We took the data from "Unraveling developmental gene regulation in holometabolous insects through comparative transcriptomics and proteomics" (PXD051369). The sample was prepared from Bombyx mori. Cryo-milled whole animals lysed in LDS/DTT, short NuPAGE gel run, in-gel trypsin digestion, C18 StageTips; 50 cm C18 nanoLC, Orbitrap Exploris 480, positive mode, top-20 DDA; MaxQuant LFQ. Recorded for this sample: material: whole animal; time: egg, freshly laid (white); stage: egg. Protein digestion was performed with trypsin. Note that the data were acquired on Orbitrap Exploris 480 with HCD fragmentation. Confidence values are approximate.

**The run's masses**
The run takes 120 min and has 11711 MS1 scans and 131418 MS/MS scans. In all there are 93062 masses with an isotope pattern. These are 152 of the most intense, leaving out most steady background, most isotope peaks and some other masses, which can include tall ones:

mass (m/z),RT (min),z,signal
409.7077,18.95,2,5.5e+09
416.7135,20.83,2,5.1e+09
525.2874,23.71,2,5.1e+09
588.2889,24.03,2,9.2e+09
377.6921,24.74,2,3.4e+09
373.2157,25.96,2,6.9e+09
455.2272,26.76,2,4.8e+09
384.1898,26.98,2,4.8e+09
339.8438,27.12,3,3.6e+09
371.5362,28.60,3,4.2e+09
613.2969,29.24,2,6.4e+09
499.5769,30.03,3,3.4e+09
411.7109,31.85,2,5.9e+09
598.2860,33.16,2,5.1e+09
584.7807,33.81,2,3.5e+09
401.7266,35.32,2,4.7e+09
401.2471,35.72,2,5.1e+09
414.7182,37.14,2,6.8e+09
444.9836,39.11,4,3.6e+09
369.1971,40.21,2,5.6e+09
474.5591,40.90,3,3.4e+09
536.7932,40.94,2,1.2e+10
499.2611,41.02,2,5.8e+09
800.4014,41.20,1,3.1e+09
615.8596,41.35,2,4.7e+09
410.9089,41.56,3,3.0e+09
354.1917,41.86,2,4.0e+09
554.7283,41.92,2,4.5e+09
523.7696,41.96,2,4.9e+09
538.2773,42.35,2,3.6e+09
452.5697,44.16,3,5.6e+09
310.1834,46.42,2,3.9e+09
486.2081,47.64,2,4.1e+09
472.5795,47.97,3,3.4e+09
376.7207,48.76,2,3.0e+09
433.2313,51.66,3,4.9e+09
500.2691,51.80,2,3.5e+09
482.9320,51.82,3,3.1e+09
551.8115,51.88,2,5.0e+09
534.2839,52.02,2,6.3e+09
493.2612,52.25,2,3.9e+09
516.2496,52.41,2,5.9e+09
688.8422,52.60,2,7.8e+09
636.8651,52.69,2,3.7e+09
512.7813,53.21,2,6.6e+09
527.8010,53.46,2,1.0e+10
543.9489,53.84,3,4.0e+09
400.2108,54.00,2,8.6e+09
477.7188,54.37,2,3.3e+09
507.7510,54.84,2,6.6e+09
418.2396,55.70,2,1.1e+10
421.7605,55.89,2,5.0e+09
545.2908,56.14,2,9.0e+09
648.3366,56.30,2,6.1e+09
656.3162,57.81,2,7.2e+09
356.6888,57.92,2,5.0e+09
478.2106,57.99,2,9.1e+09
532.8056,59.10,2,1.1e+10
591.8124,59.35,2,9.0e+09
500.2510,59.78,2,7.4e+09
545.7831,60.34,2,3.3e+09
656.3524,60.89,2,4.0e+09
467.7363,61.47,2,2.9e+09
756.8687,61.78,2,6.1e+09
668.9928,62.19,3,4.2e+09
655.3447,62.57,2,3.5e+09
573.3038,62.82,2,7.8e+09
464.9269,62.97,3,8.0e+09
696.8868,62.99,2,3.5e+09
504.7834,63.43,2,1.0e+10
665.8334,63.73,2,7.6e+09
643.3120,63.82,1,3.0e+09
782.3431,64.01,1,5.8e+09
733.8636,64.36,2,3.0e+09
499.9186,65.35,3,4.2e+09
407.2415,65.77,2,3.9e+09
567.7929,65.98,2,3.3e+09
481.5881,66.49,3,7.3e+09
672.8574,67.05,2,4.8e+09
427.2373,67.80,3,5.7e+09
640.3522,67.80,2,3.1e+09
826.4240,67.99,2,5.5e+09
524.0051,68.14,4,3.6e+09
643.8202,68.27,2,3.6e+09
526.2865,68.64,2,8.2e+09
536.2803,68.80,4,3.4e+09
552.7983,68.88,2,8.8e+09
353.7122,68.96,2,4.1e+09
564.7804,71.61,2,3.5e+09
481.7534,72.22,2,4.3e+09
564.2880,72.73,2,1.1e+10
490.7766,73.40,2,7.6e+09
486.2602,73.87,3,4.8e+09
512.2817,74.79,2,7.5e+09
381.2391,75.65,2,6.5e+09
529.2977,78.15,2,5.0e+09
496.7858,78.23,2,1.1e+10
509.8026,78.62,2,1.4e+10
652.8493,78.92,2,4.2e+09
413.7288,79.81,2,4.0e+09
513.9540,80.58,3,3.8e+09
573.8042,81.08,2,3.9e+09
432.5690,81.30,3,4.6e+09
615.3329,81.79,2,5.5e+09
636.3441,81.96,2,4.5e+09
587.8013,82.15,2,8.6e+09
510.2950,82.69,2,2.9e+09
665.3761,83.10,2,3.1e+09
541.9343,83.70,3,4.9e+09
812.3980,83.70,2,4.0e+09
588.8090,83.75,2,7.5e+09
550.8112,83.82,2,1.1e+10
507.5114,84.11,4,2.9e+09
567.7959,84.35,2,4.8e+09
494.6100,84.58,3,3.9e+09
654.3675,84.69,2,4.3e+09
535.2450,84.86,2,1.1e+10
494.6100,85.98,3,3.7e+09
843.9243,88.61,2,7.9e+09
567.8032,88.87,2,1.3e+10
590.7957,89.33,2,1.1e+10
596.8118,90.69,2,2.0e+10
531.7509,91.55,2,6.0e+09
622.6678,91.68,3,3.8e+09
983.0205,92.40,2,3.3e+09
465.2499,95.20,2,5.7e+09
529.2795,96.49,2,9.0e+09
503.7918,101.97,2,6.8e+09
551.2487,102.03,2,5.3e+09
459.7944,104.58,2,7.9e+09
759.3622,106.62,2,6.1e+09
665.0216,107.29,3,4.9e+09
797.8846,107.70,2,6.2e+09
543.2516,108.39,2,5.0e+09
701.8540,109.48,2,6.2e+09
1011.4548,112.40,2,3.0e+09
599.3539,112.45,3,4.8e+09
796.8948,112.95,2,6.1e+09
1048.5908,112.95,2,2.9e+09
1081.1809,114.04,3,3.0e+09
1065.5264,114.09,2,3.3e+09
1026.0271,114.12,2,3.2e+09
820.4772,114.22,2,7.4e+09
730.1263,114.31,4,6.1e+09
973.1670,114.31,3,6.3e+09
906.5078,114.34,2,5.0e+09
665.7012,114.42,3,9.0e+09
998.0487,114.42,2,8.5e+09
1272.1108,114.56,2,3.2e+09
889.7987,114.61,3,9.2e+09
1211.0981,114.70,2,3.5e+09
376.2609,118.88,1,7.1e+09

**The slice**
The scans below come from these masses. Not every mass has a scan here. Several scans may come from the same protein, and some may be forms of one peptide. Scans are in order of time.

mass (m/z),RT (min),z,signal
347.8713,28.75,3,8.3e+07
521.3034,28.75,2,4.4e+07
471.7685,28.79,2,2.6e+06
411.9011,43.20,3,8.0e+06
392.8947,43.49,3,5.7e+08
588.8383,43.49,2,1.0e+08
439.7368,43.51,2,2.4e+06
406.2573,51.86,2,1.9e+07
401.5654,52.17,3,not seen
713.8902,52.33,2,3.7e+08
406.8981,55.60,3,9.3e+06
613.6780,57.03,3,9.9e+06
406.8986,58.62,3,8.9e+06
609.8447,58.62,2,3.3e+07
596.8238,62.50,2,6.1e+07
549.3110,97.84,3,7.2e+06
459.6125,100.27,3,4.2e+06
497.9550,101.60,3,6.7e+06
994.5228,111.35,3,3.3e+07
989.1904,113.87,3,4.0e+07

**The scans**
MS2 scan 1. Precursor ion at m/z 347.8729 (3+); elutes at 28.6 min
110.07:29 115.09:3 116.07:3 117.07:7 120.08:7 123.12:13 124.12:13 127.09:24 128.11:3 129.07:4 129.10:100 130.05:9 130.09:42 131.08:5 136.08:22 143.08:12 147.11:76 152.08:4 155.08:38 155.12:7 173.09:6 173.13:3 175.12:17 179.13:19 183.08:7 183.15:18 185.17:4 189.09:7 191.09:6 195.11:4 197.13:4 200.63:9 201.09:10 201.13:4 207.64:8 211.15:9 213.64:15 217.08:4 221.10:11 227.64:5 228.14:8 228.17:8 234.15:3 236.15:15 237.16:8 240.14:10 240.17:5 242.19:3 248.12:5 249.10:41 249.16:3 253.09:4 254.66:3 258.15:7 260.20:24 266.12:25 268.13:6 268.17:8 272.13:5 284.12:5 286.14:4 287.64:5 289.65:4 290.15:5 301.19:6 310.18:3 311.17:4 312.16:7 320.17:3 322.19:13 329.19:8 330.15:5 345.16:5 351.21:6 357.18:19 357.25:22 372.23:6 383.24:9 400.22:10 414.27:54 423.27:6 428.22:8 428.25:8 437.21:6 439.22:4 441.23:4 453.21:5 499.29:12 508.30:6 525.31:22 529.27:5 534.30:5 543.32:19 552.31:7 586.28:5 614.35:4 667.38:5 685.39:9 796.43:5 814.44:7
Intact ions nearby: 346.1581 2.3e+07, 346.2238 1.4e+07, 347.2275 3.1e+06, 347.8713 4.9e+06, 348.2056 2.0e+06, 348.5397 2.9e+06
Match: VKEAAEGPLK (prob. 99%)
From: Glyceraldehyde-3-phosphate dehydrogenase (BmGAPDH, Q1EPM0)
Fragment assignments: y1-H2O at 129.10; y1 at 147.11; y4 at 414.27; y1-NH3 at 130.09; internal-EGP-H2O at 266.12; y2 at 260.20; y5-H2O at 525.31; y3 at 357.25; y5 at 543.32; y3²⁺ at 179.13; b5 at 499.29; b2-NH3 at 211.15; y7 at 685.39; b4 at 428.25; internal-KEA at 329.19; b2 at 228.17; y4²⁺ at 207.64; internal-GPL at 268.17; y8 at 814.44; internal-EAA at 272.13; y7-H2O at 667.38; y8-H2O at 796.43; internal-EGP at 284.12; y6 at 614.35; internal-KEA-H2O at 311.17; y2-H2O at 242.19

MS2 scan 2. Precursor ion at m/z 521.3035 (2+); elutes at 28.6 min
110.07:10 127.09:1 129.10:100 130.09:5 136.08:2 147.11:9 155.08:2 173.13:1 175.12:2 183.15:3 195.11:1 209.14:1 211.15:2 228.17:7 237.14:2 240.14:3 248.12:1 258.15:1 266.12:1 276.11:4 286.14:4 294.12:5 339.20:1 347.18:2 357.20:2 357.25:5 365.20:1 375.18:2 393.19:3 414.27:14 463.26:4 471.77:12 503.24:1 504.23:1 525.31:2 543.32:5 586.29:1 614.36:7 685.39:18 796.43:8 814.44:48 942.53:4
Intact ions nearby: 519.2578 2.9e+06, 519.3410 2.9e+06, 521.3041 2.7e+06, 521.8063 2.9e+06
Same neutral mass as scan 1, at another charge and at about the same time. The peaks in common include scan 1's b2, y1, y3, y4, y5, y6, y7 and y8.
Match: VKEAAEGPLK (prob. 99%)
From: Glyceraldehyde-3-phosphate dehydrogenase (BmGAPDH, Q1EPM0)
Fragment assignments: y1-H2O at 129.10; y8 at 814.44; y7 at 685.39; y4 at 414.27; y9²⁺ at 471.77; y1 at 147.11; y8-H2O at 796.43; y6 at 614.36; b2 at 228.17; y5 at 543.32; y1-NH3 at 130.09; y3 at 357.25; y9 at 942.53; y9-NH3²⁺ at 463.26; internal-KE-H2O at 240.14; b2-NH3 at 211.15; y5-H2O at 525.31; internal-GP at 155.08; internal-KE at 258.15; internal-GP-CO at 127.09

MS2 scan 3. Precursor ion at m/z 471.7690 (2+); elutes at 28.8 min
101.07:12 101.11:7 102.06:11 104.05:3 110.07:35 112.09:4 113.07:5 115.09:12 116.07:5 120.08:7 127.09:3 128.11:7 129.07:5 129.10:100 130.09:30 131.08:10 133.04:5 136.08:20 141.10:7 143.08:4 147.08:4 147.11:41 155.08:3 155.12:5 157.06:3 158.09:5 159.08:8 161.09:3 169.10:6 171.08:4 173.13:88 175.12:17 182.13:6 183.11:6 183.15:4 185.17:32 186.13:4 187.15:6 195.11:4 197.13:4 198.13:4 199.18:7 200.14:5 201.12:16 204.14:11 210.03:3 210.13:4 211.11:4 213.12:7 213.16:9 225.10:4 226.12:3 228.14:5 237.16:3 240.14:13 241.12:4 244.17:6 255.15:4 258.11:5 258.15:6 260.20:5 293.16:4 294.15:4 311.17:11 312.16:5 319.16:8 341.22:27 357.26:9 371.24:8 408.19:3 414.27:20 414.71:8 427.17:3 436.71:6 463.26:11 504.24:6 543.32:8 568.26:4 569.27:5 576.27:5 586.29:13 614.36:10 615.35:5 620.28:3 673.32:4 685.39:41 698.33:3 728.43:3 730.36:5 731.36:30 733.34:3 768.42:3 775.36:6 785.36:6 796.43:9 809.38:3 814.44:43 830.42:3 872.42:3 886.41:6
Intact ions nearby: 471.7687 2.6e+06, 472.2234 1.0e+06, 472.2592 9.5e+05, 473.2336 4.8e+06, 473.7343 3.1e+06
Compared with scan 2, this peptide measures about 99.07 Da lighter. The peaks in common include scan 2's y1, y3, y4, y5, y6, y7 and y8.
Match: KEAAEGPLK (prob. 99%)
From: Glyceraldehyde-3-phosphate dehydrogenase (BmGAPDH, Q1EPM0)
Fragment assignments: y1-H2O at 129.10; y8 at 814.44; y7 at 685.39; y1 at 147.11; y1-NH3 at 130.09; y4 at 414.27; b2-H2O at 240.14; b6 at 586.29; precursor-NH3²⁺ at 463.26; immonium E at 102.06; b3-H2O at 311.17; y6 at 614.36; b8 at 796.43; y3 at 357.26; y5 at 543.32; a1 at 101.11; b2 at 258.15; internal-AEG at 258.11; b3-NH3 at 312.16; y2 at 260.20; b2-NH3 at 241.12

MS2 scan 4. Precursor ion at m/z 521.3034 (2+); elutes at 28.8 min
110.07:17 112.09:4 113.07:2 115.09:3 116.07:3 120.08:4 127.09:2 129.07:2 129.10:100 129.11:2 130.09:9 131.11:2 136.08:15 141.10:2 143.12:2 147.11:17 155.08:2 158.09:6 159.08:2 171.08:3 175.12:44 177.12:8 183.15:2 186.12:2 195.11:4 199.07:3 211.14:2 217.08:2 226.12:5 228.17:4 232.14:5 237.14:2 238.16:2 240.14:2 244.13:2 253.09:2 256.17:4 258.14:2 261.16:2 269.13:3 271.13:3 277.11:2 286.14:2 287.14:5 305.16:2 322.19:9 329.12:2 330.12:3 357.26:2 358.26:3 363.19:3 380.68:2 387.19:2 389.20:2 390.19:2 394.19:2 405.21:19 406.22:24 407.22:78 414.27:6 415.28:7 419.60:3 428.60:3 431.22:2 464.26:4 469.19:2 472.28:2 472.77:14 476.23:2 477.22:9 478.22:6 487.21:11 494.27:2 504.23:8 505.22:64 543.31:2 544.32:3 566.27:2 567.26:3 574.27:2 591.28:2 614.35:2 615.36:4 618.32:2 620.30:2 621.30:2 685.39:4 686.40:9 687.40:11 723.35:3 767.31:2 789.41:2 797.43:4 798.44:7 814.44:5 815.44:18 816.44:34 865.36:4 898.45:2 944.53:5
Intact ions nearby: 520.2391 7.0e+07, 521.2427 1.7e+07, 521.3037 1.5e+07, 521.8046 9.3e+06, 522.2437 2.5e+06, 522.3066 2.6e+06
Same precursor as scan 2 and at about the same time. The peaks in common include that scan's b2, y1, y3, y4, y5, y6, y7 and y8.
Match: VKEAAEGPLK (prob. 90%)
From: Glyceraldehyde-3-phosphate dehydrogenase (BmGAPDH, Q1EPM0)
Fragment assignments: y1-H2O at 129.10; y1 at 147.11; y1-NH3 at 130.09; y4 at 414.27; y8 at 814.44; b2 at 228.17; y7 at 685.39; y6 at 614.35; y5 at 543.31; b2-NH3 at 211.14; y3 at 357.26

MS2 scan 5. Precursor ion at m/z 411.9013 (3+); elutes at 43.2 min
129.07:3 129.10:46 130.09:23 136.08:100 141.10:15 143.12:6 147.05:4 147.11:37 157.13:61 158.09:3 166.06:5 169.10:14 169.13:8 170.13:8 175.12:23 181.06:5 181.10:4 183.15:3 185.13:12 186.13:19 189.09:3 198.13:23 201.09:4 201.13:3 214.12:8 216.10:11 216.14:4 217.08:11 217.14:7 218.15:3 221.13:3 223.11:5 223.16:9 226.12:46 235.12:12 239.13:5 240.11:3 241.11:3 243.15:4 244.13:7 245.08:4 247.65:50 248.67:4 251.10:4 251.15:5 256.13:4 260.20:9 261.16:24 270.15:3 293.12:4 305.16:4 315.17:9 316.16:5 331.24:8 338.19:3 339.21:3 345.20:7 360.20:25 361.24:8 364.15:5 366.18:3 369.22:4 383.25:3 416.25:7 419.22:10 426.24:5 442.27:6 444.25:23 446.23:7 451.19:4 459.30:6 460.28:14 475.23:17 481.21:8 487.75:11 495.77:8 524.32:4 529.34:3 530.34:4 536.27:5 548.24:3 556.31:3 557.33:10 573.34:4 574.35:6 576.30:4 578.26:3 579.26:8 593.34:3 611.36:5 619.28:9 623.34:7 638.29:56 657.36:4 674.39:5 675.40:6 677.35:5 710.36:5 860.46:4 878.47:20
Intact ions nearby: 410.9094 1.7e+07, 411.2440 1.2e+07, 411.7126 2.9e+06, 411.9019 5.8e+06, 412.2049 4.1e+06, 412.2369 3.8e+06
Match: LGK[Carbamidomethyl]PASYEAIK (prob. 55%); [Carbamidomethyl]-LGKPASYEAIK (prob. 15%)
From: Glyceraldehyde-3-phosphate dehydrogenase (BmGAPDH, Q1EPM0), if the peptide is right
Fragment assignments for the leading candidate: immonium Y at 136.08; y1-H2O at 129.10; y1 at 147.11; y1-NH3 at 130.09; y8 at 878.47; y4 at 460.28; y2 at 260.20; internal-PASYEA at 619.28; y3 at 331.24; y5 at 623.34; y4-H2O at 442.27; a2 at 143.12; internal-YEA at 364.15; b6 at 611.36; b5 at 524.32; internal-ASYE at 451.19; y8-H2O at 860.46; internal-PAS at 256.13; b6-H2O at 593.34; internal-PASYE at 548.24; b3-NH3 at 339.21

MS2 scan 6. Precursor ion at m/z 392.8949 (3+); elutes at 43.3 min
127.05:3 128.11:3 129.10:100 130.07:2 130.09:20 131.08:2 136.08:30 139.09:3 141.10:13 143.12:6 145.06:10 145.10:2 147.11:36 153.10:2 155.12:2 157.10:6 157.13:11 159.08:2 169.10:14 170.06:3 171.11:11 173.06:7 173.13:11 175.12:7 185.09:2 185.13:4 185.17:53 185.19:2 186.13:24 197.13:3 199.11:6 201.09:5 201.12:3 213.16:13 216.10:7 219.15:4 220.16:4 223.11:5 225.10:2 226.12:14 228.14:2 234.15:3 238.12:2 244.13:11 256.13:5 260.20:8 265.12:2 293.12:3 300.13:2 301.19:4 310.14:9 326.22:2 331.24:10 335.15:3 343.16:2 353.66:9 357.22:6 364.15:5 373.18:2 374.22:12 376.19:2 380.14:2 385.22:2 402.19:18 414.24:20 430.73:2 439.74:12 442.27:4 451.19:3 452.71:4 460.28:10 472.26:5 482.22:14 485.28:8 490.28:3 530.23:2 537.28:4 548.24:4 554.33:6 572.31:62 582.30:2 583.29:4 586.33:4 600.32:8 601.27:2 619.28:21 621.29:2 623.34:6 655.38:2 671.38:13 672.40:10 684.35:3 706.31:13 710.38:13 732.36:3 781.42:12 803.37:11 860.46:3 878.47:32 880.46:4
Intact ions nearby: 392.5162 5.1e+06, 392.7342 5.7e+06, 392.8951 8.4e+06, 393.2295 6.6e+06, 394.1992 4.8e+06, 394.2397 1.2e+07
Match: LGKPASYEAIK (prob. 99%)
From: Glyceraldehyde-3-phosphate dehydrogenase (BmGAPDH, Q1EPM0)
Fragment assignments: y1-H2O at 129.10; y1 at 147.11; y8 at 878.47; immonium Y at 136.08; internal-PASYEA at 619.28; y1-NH3 at 130.09; y6 at 710.38; b3-H2O²⁺ at 141.10; y8²⁺ at 439.74; y7 at 781.42; b2 at 171.11; y4 at 460.28; y3 at 331.24; y2 at 260.20; y5 at 623.34; b6 at 554.33; a2 at 143.12; internal-PAS at 256.13; internal-YEA at 364.15; internal-PASYE at 548.24; y4-H2O at 442.27; y8-H2O at 860.46; internal-PAS-H2O at 238.12; b2-H2O at 153.10; y8-H2O²⁺ at 430.73

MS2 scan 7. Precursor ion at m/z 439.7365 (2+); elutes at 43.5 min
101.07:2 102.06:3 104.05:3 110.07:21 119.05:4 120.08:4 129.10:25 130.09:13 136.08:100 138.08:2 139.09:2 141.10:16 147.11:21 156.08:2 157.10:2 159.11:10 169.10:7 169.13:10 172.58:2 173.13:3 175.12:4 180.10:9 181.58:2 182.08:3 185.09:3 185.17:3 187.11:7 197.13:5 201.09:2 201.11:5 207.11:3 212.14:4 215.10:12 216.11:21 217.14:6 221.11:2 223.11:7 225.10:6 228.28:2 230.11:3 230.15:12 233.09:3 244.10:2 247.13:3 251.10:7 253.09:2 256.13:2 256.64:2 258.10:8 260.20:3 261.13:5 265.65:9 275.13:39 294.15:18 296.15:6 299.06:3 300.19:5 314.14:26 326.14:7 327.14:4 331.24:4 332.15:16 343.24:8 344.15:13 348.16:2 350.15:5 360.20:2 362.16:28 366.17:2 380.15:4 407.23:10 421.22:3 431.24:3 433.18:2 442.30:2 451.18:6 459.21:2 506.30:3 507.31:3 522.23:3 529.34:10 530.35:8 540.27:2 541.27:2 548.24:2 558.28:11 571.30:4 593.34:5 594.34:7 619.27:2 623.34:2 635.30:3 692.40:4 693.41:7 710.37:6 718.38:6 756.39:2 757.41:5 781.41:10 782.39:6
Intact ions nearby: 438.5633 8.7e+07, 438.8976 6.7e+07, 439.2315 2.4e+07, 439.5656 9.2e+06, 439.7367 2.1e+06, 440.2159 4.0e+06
Against scan 6, the neutral mass is about 298.20 Da lighter. The peaks in common include that scan's y1, y2, y3, y5, y6 and y7. Moved by the same mass: that scan's b6 to 256.13 (b3 here).
Match: PASYEAIK (prob. 70%)
From: Glyceraldehyde-3-phosphate dehydrogenase (BmGAPDH, Q1EPM0), if the peptide is right
Fragment assignments: immonium Y at 136.08; y1-H2O at 129.10; y1 at 147.11; a2 at 141.10; y1-NH3 at 130.09; y7 at 781.41; b2 at 169.10; y6 at 710.37; internal-ASYE at 451.18; y3 at 331.24; internal-SYE at 380.15; immonium E at 102.06; y2 at 260.20; b5 at 548.24; b6 at 619.27; b3 at 256.13; y5 at 623.34

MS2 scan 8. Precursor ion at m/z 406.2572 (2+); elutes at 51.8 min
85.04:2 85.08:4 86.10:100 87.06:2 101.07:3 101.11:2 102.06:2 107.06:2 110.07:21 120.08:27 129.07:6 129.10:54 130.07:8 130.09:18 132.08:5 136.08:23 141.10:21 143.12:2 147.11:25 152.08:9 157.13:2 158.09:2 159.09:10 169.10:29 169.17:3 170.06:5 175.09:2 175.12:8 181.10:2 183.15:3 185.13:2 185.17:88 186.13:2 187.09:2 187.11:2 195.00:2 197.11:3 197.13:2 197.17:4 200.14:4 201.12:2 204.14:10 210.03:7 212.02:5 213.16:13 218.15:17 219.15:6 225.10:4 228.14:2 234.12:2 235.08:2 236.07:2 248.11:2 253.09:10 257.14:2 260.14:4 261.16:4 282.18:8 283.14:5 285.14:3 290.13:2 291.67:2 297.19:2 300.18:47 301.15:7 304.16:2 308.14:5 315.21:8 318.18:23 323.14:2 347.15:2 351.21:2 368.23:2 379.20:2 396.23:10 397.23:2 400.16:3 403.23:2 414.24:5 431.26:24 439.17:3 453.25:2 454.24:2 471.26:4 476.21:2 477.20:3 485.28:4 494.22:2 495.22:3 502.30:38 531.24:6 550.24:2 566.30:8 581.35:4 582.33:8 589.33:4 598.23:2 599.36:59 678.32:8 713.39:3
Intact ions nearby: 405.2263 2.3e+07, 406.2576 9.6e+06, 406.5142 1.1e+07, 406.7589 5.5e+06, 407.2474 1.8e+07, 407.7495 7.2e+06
Match: VIPALNGK (prob. 99%)
From: Glyceraldehyde-3-phosphate dehydrogenase (BmGAPDH, Q1EPM0)
Fragment assignments: immonium L/I at 86.10; a2 at 185.17; y6 at 599.36; y1-H2O at 129.10; y6²⁺ at 300.18; y5 at 502.30; internal-PA at 169.10; y1 at 147.11; y4 at 431.26; y3 at 318.18; internal-PA-CO at 141.10; y1-NH3 at 130.09; b2 at 213.16; internal-PALN at 396.23; y2 at 204.14; y6-NH3 at 582.33; internal-IPA at 282.18; y3-NH3 at 301.15; y4-NH3 at 414.24; internal-LN-CO at 200.14; y5-NH3 at 485.28; y2-NH3 at 187.11; immonium K at 101.11; internal-PALNG at 453.25; y2-H2O at 186.13; immonium N at 87.06; internal-AL at 185.13; internal-LN at 228.14; y6-NH3²⁺ at 291.67; internal-AL-CO at 157.13

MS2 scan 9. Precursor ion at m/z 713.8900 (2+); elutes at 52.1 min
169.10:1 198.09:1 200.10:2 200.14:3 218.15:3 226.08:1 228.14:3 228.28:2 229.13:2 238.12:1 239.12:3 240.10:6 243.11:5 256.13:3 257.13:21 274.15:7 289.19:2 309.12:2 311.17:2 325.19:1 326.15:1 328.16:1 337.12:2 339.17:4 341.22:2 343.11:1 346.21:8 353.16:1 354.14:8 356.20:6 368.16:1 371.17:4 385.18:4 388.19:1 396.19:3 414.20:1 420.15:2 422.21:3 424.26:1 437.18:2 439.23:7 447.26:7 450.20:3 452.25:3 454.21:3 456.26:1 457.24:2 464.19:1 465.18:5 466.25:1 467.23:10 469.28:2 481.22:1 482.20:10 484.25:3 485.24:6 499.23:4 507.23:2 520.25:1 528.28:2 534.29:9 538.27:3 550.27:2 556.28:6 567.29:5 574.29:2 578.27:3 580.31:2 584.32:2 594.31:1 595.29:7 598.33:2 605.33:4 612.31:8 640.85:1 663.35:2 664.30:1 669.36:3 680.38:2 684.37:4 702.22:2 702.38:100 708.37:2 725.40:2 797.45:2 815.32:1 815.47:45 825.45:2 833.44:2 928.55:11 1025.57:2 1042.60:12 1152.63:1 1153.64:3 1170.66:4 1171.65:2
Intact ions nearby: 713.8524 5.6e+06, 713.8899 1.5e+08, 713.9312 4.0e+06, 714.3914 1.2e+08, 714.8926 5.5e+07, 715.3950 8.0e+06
Match: GAQQNIIPASTGAAK (prob. 99%)
From: Glyceraldehyde-3-phosphate dehydrogenase (BmGAPDH, Q1EPM0)
Fragment assignments: y8 at 702.38; y9 at 815.47; b3 at 257.13; y11 at 1042.60; y10 at 928.55; b5-NH3 at 482.20; y6 at 534.29; y4 at 346.21; b6 at 612.31; y5 at 447.26; b6-NH3 at 595.29; internal-PASTGA at 485.24; internal-QNI at 356.20; b3-NH3 at 240.10; internal-QN at 243.11; b5 at 499.23; y8-H2O at 684.37; y7 at 605.33; y12 at 1170.66; internal-QQN at 371.17; b4 at 385.18; b3-H2O at 239.12; y2-H2O at 200.14; y12-NH3 at 1153.64; internal-PAS at 256.13; internal-NI at 228.14; internal-QQNI at 484.25; y2 at 218.15; b7-NH3 at 708.37; internal-AQ at 200.10; y3 at 289.19; a6 at 584.32; a3 at 229.13; b7 at 725.40; internal-QNII at 469.28; y11-NH3 at 1025.57; y9-H2O at 797.45; internal-NII at 341.22; internal-PASTG at 414.20; y13-H2O²⁺ at 640.85; b6-H2O at 594.31; internal-PAS-H2O at 238.12; b4-NH3 at 368.16; internal-PA at 169.10; y10-NH3²⁺ at 456.26; y12-H2O at 1152.63; b5-H2O at 481.22

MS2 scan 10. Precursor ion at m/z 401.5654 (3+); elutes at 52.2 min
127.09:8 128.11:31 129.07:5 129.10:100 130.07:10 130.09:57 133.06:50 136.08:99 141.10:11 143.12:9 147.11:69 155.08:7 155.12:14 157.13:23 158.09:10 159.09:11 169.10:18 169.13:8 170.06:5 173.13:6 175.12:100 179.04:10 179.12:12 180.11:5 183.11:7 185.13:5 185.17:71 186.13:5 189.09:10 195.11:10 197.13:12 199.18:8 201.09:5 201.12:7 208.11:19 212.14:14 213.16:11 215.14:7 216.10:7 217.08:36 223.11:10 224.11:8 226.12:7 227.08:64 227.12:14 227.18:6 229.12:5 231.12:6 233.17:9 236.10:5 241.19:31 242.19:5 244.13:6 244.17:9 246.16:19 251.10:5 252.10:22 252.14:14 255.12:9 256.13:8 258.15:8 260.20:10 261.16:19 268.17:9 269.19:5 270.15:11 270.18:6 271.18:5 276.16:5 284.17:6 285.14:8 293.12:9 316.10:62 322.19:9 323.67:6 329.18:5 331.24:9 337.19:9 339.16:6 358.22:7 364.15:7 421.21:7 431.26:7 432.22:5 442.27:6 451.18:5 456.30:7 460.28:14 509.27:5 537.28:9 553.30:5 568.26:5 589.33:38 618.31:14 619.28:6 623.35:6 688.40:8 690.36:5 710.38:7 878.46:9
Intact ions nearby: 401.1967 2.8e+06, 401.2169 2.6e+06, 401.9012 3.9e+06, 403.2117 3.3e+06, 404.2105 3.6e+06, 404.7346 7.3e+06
Relative to scan 6, the neutral mass is about 26.01 Da heavier. The peaks in common include that scan's y1, y2, y3, y4, y5, y6 and y8. Moved by the same mass: that scan's b2 to 197.13.
Match: [Delta:H(2)C(2)]-LGKPASYEAIK (prob. 85%)
From: Glyceraldehyde-3-phosphate dehydrogenase (BmGAPDH, Q1EPM0)
Fragment assignments: y1-H2O at 129.10; immonium Y at 136.08; y1 at 147.11; y1-NH3 at 130.09; y4 at 460.28; b2-H2O at 179.12; b2 at 197.13; y2 at 260.20; y8 at 878.46; y3 at 331.24; internal-PAS at 256.13; a2 at 169.13; internal-YEA at 364.15; y6 at 710.38; internal-PASYEA at 619.28; y4-H2O at 442.27; y5 at 623.35; internal-ASYE at 451.18

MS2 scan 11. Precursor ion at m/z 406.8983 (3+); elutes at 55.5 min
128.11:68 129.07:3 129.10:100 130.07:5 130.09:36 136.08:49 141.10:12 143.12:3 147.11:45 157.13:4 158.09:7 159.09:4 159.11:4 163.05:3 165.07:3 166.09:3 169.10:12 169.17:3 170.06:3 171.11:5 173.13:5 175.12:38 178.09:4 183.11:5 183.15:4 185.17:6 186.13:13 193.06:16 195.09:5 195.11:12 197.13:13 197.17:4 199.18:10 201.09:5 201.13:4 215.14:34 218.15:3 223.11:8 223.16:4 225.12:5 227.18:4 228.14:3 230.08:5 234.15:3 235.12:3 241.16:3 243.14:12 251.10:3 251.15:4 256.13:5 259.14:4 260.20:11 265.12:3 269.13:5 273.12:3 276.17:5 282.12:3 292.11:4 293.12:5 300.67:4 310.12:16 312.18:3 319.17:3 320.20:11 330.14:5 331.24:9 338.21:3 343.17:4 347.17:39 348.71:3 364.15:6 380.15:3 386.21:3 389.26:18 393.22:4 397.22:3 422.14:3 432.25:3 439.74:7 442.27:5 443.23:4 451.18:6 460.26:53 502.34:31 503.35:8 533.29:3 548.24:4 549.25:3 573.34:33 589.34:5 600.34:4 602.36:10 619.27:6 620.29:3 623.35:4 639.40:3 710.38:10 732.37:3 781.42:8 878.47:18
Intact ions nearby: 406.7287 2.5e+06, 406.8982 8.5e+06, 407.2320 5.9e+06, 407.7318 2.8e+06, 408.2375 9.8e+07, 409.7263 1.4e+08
Compared with scan 6, this peptide measures about 42.01 Da heavier. Shared peaks include that scan's y1, y2, y3, y5, y6, y7, y8 and y8²⁺.
Match: [Acetyl]-LGKPASYEAIK (prob. 65%); LGK[Acetyl]PASYEAIK (prob. 25%)
From: Glyceraldehyde-3-phosphate dehydrogenase (BmGAPDH, Q1EPM0)
Fragment assignments for the leading candidate: y1-H2O at 129.10; a1 at 128.11; immonium Y at 136.08; y1 at 147.11; y1-NH3 at 130.09; y8 at 878.47; b2-H2O at 195.11; y2 at 260.20; y6 at 710.38; y3 at 331.24; y7 at 781.42; y8²⁺ at 439.74; internal-YEA at 364.15; internal-ASYE at 451.18; b3²⁺ at 171.11; y4-H2O at 442.27; internal-PAS at 256.13; y5 at 623.35; internal-PASYE at 548.24; y5²⁺ at 312.18; internal-SYE at 380.15

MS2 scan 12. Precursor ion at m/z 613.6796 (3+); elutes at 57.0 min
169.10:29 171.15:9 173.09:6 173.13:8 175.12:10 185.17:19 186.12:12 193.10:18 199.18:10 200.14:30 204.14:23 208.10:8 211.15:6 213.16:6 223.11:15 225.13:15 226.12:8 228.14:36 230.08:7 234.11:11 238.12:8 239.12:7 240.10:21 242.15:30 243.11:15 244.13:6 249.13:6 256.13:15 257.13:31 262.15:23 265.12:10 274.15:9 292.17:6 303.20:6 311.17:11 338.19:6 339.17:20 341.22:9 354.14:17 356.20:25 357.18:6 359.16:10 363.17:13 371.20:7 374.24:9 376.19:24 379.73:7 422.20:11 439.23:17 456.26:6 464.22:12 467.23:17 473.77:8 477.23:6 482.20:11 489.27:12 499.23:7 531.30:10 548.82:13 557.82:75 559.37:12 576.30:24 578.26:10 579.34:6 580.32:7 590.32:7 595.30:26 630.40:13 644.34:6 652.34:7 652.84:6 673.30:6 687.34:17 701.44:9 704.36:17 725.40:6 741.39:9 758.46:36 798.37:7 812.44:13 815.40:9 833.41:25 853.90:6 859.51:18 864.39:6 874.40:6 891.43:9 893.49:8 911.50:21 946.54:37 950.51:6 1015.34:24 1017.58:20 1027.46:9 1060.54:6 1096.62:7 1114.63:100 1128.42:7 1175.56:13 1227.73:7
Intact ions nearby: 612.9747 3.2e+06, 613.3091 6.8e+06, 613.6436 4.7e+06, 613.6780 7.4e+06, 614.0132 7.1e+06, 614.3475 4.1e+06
Against scan 9, this peptide measures about 412.25 Da heavier. Recurring here: scan 9's b3, b5 and b7. Shifted by that mass: that scan's y2 to 630.40 (y6 here), y3 to 701.44 (y7 here), y4 to 758.46 (y8 here), y5 to 859.51 (y9 here), y6 to 946.54 (y10 here).
Match: GAQQNIIPASTGAAK[Carbamidomethyl]AVGK (prob. 90%)
From: Glyceraldehyde-3-phosphate dehydrogenase (BmGAPDH, Q1EPM0)
Fragment assignments: y12 at 1114.63; y12²⁺ at 557.82; y10 at 946.54; internal-AVG at 228.14; y8 at 758.46; b3 at 257.13; b6-NH3 at 595.30; internal-QNI at 356.20; y2 at 204.14; b3-NH3 at 240.10; y11 at 1017.58; y9 at 859.51; internal-PAS at 256.13; y6 at 630.40; y12-H2O²⁺ at 548.82; y2-H2O at 186.12; y5 at 559.37; b5-NH3 at 482.20; y4 at 374.24; internal-NII at 341.22; y7 at 701.44; b9 at 893.49; y10²⁺ at 473.77; internal-PAS-H2O at 238.12; b5 at 499.23; b3-H2O at 239.12; y8²⁺ at 379.73; y12-H2O at 1096.62; y13 at 1227.73; b7 at 725.40; y3 at 303.20

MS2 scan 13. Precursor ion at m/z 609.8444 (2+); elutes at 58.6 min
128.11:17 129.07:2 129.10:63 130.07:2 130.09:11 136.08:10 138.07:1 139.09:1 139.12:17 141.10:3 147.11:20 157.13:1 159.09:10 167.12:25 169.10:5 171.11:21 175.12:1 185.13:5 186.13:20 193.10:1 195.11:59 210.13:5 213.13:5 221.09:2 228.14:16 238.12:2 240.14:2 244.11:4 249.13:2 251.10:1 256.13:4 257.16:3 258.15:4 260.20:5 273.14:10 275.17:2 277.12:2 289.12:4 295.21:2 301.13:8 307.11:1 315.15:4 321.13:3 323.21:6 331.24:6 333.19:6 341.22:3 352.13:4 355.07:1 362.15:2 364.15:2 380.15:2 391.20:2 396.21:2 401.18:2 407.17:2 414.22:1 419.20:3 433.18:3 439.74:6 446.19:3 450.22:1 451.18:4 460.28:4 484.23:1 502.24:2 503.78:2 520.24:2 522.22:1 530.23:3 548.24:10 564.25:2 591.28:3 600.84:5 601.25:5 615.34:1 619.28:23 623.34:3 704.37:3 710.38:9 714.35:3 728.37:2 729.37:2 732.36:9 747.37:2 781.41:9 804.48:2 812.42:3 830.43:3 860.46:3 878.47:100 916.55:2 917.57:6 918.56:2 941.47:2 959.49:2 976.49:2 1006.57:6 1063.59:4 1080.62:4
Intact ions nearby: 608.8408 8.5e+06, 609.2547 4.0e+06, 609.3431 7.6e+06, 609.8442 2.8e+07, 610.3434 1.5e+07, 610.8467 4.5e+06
Against scan 6, this peptide measures about 42.01 Da heavier. Shared peaks include that scan's y2, y3, y4, y5, y6, y7, y8 and y8²⁺. Shifted by that mass: scan 6's b2 to 213.13.
Match: [Acetyl]-LGKPASYEAIK (prob. 85%)
From: Glyceraldehyde-3-phosphate dehydrogenase (BmGAPDH, Q1EPM0)
Fragment assignments: y8 at 878.47; y1-H2O at 129.10; b2-H2O at 195.11; internal-PASYEA at 619.28; y1 at 147.11; internal-GK at 186.13; a1 at 128.11; y1-NH3 at 130.09; immonium Y at 136.08; internal-PASYE at 548.24; y7 at 781.41; y6 at 710.38; y9 at 1006.57; y3 at 331.24; b3-H2O at 323.21; y8²⁺ at 439.74; b2 at 213.13; y2 at 260.20; a2 at 185.13; internal-PA at 169.10; precursor-H2O²⁺ at 600.84; internal-ASYE at 451.18; y4 at 460.28; internal-PAS at 256.13; y10 at 1063.59; y8-H2O at 860.46; y5 at 623.34; internal-PA-CO at 141.10; b3 at 341.22; internal-PASY at 419.20; b9-H2O at 941.47; b9 at 959.49; internal-SYE at 380.15; internal-PAS-H2O at 238.12; y9²⁺ at 503.78; internal-YEA at 364.15; internal-SY at 251.10

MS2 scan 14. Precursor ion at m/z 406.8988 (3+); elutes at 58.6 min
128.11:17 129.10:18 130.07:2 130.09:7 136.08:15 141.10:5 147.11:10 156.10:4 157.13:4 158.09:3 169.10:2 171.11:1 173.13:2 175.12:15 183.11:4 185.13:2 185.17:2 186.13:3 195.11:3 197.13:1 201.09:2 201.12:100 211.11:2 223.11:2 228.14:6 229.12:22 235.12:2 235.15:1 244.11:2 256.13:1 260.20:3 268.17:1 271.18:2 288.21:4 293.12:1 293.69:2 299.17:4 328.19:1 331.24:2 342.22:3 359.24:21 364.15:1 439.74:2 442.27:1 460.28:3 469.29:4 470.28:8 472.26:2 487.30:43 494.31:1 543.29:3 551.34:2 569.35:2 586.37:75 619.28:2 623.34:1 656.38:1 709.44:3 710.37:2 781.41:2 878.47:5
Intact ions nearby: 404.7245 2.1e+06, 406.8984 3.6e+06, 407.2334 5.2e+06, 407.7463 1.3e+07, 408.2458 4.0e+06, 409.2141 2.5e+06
Same neutral mass as scan 13, in a different charge state and at about the same time. Recurring here: that scan's y1, y2, y3, y4, y5, y7, y8 and y8²⁺.
Match: [Acetyl]-LGKPASYEAIK (prob. 70%)
From: Glyceraldehyde-3-phosphate dehydrogenase (BmGAPDH, Q1EPM0), if the peptide is right
Fragment assignments: y1-H2O at 129.10; a1 at 128.11; immonium Y at 136.08; y1 at 147.11; y1-NH3 at 130.09; y8 at 878.47; b1 at 156.10; b2-H2O at 195.11; y2 at 260.20; y4 at 460.28; a2 at 185.13; y7 at 781.41; y3 at 331.24; y8²⁺ at 439.74; b3²⁺ at 171.11; y4-H2O at 442.27; y5 at 623.34

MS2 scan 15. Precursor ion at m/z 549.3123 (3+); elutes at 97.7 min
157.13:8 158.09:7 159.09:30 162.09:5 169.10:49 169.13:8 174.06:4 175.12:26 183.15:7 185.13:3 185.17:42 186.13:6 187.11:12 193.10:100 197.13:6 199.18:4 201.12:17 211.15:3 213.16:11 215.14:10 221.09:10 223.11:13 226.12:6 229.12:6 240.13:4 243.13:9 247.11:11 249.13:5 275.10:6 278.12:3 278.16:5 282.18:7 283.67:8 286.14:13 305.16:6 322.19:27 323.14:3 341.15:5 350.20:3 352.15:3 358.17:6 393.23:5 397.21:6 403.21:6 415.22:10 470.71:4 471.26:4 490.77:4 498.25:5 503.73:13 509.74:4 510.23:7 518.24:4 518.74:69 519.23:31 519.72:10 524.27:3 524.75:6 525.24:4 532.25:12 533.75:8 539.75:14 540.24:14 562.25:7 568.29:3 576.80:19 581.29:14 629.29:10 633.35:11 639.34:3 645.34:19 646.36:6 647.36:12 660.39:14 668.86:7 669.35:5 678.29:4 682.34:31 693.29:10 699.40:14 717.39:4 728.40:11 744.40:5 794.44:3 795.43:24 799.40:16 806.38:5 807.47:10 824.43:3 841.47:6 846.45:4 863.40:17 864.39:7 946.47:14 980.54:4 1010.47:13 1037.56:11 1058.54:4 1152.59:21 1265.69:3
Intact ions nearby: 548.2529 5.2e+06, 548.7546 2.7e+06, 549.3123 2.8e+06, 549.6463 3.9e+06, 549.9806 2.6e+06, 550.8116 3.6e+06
Match: none found

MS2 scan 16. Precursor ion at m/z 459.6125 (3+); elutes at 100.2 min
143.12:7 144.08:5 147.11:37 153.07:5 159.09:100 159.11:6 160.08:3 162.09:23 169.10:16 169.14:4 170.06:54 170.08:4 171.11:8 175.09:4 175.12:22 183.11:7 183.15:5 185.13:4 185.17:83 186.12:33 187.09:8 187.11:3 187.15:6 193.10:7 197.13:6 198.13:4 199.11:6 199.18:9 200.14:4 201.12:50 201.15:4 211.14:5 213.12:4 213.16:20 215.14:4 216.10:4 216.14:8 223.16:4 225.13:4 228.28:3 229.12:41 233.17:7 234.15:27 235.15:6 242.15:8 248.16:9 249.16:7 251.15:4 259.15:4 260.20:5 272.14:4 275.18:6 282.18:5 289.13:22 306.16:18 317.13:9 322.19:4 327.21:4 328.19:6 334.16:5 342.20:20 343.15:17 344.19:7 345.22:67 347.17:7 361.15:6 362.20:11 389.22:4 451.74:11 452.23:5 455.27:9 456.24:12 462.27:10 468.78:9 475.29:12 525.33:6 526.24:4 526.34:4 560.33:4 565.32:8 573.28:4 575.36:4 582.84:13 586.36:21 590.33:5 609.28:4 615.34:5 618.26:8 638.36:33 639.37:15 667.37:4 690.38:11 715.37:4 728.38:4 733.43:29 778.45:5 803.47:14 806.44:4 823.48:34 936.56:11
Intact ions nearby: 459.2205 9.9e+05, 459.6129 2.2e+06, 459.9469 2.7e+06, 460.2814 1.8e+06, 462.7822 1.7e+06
Match: VIDLIK[Carbamidomethyl]YIQSK (prob. 90%)
From: Glyceraldehyde-3-phosphate dehydrogenase (BmGAPDH, Q1EPM0)
Fragment assignments: a2 at 185.17; y1 at 147.11; y6 at 823.48; y5 at 638.36; y2 at 234.15; internal-IDL at 342.20; b2 at 213.16; y9²⁺ at 582.84; y4 at 475.29; y7 at 936.56; y3 at 362.20; internal-IK[Carbamidomethyl]Y at 462.27; y7²⁺ at 468.78; y2-H2O at 216.14; y3-H2O at 344.19; y8²⁺ at 525.33; b3 at 328.19; internal-K[Carbamidomethyl]YIQ at 590.33; y6-NH3 at 806.44; internal-LIK[Carbamidomethyl]Y at 575.36

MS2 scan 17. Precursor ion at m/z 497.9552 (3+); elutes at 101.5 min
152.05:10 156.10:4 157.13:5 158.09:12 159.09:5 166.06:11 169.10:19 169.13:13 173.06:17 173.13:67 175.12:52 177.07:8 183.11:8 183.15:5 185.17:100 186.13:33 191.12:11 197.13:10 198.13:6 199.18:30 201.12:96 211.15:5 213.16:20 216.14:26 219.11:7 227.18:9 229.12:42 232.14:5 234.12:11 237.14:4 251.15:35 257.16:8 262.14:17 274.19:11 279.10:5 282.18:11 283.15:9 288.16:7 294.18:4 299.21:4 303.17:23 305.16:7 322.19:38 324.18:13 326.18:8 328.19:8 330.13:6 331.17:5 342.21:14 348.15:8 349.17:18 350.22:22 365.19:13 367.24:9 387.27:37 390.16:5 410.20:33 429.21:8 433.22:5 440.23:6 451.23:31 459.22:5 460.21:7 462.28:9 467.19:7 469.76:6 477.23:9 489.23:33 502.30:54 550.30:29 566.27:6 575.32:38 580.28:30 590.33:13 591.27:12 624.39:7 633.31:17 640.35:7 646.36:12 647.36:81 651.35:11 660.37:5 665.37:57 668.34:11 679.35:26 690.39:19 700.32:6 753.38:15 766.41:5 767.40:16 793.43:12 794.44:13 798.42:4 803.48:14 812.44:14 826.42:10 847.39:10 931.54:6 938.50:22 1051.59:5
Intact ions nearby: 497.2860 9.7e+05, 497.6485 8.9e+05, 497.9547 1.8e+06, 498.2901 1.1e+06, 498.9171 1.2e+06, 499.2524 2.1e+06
Match: VIDLIK[Carbamidomethyl]YIQSKD (prob. 40%)
From: Glyceraldehyde-3-phosphate dehydrogenase (BmGAPDH, Q1EPM0), if the peptide is right
Fragment assignments: a2 at 185.17; y7 at 938.50; b2 at 213.16; y3 at 349.17; y2 at 262.14; y6 at 753.38; y5 at 590.33; y4 at 477.23; b3 at 328.19; y10²⁺ at 640.35; y4-NH3 at 460.21; y7²⁺ at 469.76; y8 at 1051.59; y4-H2O at 459.22; y3-H2O at 331.17

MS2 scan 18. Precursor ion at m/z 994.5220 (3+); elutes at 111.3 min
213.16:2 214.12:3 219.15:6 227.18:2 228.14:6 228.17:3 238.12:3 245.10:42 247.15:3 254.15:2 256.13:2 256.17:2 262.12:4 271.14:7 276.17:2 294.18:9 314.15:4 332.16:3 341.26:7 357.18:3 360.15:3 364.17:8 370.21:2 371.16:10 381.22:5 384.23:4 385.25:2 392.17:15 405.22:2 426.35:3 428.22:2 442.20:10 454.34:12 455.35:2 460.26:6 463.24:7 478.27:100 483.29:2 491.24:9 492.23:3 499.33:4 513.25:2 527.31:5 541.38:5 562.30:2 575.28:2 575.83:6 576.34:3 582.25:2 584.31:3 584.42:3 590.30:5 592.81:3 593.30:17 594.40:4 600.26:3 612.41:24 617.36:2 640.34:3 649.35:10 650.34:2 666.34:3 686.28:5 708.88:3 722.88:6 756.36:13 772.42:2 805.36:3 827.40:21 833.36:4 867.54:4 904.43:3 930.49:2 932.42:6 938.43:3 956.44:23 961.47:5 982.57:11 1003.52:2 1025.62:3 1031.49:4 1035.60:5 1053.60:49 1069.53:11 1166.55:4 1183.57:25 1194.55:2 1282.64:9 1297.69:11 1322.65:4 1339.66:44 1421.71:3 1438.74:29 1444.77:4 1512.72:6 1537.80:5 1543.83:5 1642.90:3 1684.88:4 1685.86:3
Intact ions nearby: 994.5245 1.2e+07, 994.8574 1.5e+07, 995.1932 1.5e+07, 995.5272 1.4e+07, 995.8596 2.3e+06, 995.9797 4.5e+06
Match: KVIISAPSADAPM[Oxidation]FVVGVNLEAYDPSFK (prob. 99%)
From: Glyceraldehyde-3-phosphate dehydrogenase (BmGAPDH, Q1EPM0)
Fragment assignments: y4 at 478.27; b11 at 1053.60; y12 at 1339.66; internal-PM[Oxidation] at 245.10; y13 at 1438.74; y10 at 1183.57; b6 at 612.41; y8 at 956.44; y7 at 827.40; y5 at 593.30; internal-PM[Oxidation]F at 392.17; y6 at 756.36; b4 at 454.34; b10 at 982.57; y9 at 1069.53; b13 at 1297.69; b13²⁺ at 649.35; internal-PSADA at 442.20; internal-PSAD at 371.16; y11 at 1282.64; internal-PM[Oxidation]FV at 491.24; y2 at 294.18; b3 at 341.26; internal-GVN at 271.14; y4-H2O at 460.26; b14²⁺ at 722.88; b12²⁺ at 575.83; internal-FV-CO at 219.15; internal-NL at 228.14; y3 at 381.22; b5 at 541.38; b11-H2O at 1035.60; b15 at 1543.83; internal-PM[Oxidation]FVV at 590.30; y14 at 1537.80; b11²⁺ at 527.31; b14 at 1444.77; b9 at 867.54; y15 at 1684.88; internal-PSF-H2O at 314.15; y10-NH3 at 1166.55; internal-GVNL at 384.23; b6-H2O at 594.40; internal-PSF at 332.16; a6 at 584.42; internal-SAP-H2O at 238.12; b16 at 1642.90; internal-NLE at 357.18; a4 at 426.35; internal-FV at 247.15; b13-H2O²⁺ at 640.34; y8-H2O at 938.43; y13-NH3 at 1421.71; internal-VN at 214.12; b2 at 228.17; b15²⁺ at 772.42; internal-VI at 213.16; internal-VVG at 256.17; internal-II at 227.18; internal-VGVN at 370.21; internal-NLEA at 428.22; internal-IISA at 385.25; internal-SAP at 256.13; y5-H2O at 575.28; y2-H2O at 276.17

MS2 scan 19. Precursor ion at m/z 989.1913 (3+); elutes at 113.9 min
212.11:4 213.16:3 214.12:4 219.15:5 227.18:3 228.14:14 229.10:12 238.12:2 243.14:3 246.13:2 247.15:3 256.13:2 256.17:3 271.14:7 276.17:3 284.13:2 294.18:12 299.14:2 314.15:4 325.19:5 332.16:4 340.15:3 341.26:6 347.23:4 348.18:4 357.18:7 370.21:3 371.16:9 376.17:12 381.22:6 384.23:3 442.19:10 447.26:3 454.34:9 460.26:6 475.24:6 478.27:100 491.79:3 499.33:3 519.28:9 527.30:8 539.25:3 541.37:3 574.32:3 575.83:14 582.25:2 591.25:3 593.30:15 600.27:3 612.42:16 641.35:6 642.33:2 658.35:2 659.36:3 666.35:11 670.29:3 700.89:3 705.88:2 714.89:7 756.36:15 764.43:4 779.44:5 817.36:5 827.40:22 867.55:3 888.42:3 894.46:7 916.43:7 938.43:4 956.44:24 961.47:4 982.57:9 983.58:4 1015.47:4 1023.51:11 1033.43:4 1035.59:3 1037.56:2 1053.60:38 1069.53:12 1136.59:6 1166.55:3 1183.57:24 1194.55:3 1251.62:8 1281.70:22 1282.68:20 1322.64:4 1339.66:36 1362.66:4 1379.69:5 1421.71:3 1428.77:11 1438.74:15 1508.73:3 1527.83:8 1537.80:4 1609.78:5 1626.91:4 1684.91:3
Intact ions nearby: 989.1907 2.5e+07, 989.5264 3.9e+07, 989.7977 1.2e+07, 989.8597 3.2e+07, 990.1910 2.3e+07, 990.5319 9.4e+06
Against scan 18, this peptide measures about 15.99 Da lighter. The peaks in common include that scan's y6, y7, y8, y9, y10, y12, y13 and y14. Shifted by that mass, divided by the ion's charge: that scan's b13 to 1281.70, b13²⁺ to 641.35, b14 to 1428.77, b14²⁺ to 714.89, b15 to 1527.83.
Match: KVIISAPSADAPMFVVGVNLEAYDPSFK (prob. 99%)
From: Glyceraldehyde-3-phosphate dehydrogenase (BmGAPDH, Q1EPM0)
Fragment assignments: y4 at 478.27; b11 at 1053.60; y12 at 1339.66; y10 at 1183.57; y8 at 956.44; y7 at 827.40; b13 at 1281.70; b6 at 612.42; y13 at 1438.74; y5 at 593.30; y6 at 756.36; b12²⁺ at 575.83; internal-NL at 228.14; internal-PM at 229.10; y9 at 1069.53; internal-PMF at 376.17; y2 at 294.18; b14 at 1428.77; internal-PSADA at 442.19; b10 at 982.57; b4 at 454.34; internal-PSAD at 371.16; b15 at 1527.83; b11²⁺ at 527.30; internal-NLE at 357.18; b14²⁺ at 714.89; internal-GVN at 271.14; y4-H2O at 460.26; internal-PMFV at 475.24; b13²⁺ at 641.35; b3 at 341.26; y3 at 381.22; internal-FV-CO at 219.15; y12-NH3 at 1322.64; y14 at 1537.80; internal-PSF-H2O at 314.15; y8-H2O at 938.43; internal-VN at 214.12; internal-PSF at 332.16; b16 at 1626.91; b15²⁺ at 764.43; internal-VVG at 256.17; y10-NH3 at 1166.55; internal-FV at 247.15; internal-GVNL at 384.23; b11-H2O at 1035.59; internal-LE at 243.14; b5 at 541.37; internal-PSADAP at 539.25; internal-VI at 213.16; internal-II at 227.18; internal-VGVN at 370.21; y13-NH3 at 1421.71; b10²⁺ at 491.79; y2-H2O at 276.17; internal-SAP-H2O at 238.12; internal-SAP at 256.13; internal-DAP at 284.13; b14-H2O²⁺ at 705.88

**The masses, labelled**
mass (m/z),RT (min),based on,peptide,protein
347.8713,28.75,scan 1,VKEAAEGPLK,BmGAPDH
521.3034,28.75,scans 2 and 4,VKEAAEGPLK,BmGAPDH
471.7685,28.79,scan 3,KEAAEGPLK,BmGAPDH
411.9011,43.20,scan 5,LGK[Carbamidomethyl]PASYEAIK (uncertain),"BmGAPDH, if the peptide is right"
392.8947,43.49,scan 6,LGKPASYEAIK,BmGAPDH
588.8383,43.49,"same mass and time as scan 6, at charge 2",LGKPASYEAIK,BmGAPDH
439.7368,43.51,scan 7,PASYEAIK (uncertain),"BmGAPDH, if the peptide is right"
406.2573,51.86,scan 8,VIPALNGK,BmGAPDH
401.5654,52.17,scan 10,[Delta:H(2)C(2)]-LGKPASYEAIK,BmGAPDH
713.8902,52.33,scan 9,GAQQNIIPASTGAAK,BmGAPDH
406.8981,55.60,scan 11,[Acetyl]-LGKPASYEAIK (site uncertain),BmGAPDH
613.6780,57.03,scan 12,GAQQNIIPASTGAAK[Carbamidomethyl]AVGK,BmGAPDH
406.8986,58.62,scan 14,[Acetyl]-LGKPASYEAIK (uncertain),"BmGAPDH, if the peptide is right"
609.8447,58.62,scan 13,[Acetyl]-LGKPASYEAIK,BmGAPDH
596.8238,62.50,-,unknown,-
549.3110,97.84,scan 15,unknown,-
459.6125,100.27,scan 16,VIDLIK[Carbamidomethyl]YIQSK,BmGAPDH
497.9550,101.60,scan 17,VIDLIK[Carbamidomethyl]YIQSKD (only a guess),"BmGAPDH, if the peptide is right"
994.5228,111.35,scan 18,KVIISAPSADAPM[Oxidation]FVVGVNLEAYDPSFK,BmGAPDH
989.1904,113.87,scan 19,KVIISAPSADAPMFVVGVNLEAYDPSFK,BmGAPDH

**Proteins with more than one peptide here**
- Scans 1, 2, 3, 4, 6, 8, 9, 10, 11, 12, 13, 16, 18 and 19: 8 peptides of Glyceraldehyde-3-phosphate dehydrogenase (BmGAPDH, Q1EPM0). These scans cover residues 115-142, 198-224, 246-256, 259-268 and 321-331 of its 332 residues. Scans 5, 7, 14 and 17 may belong here too.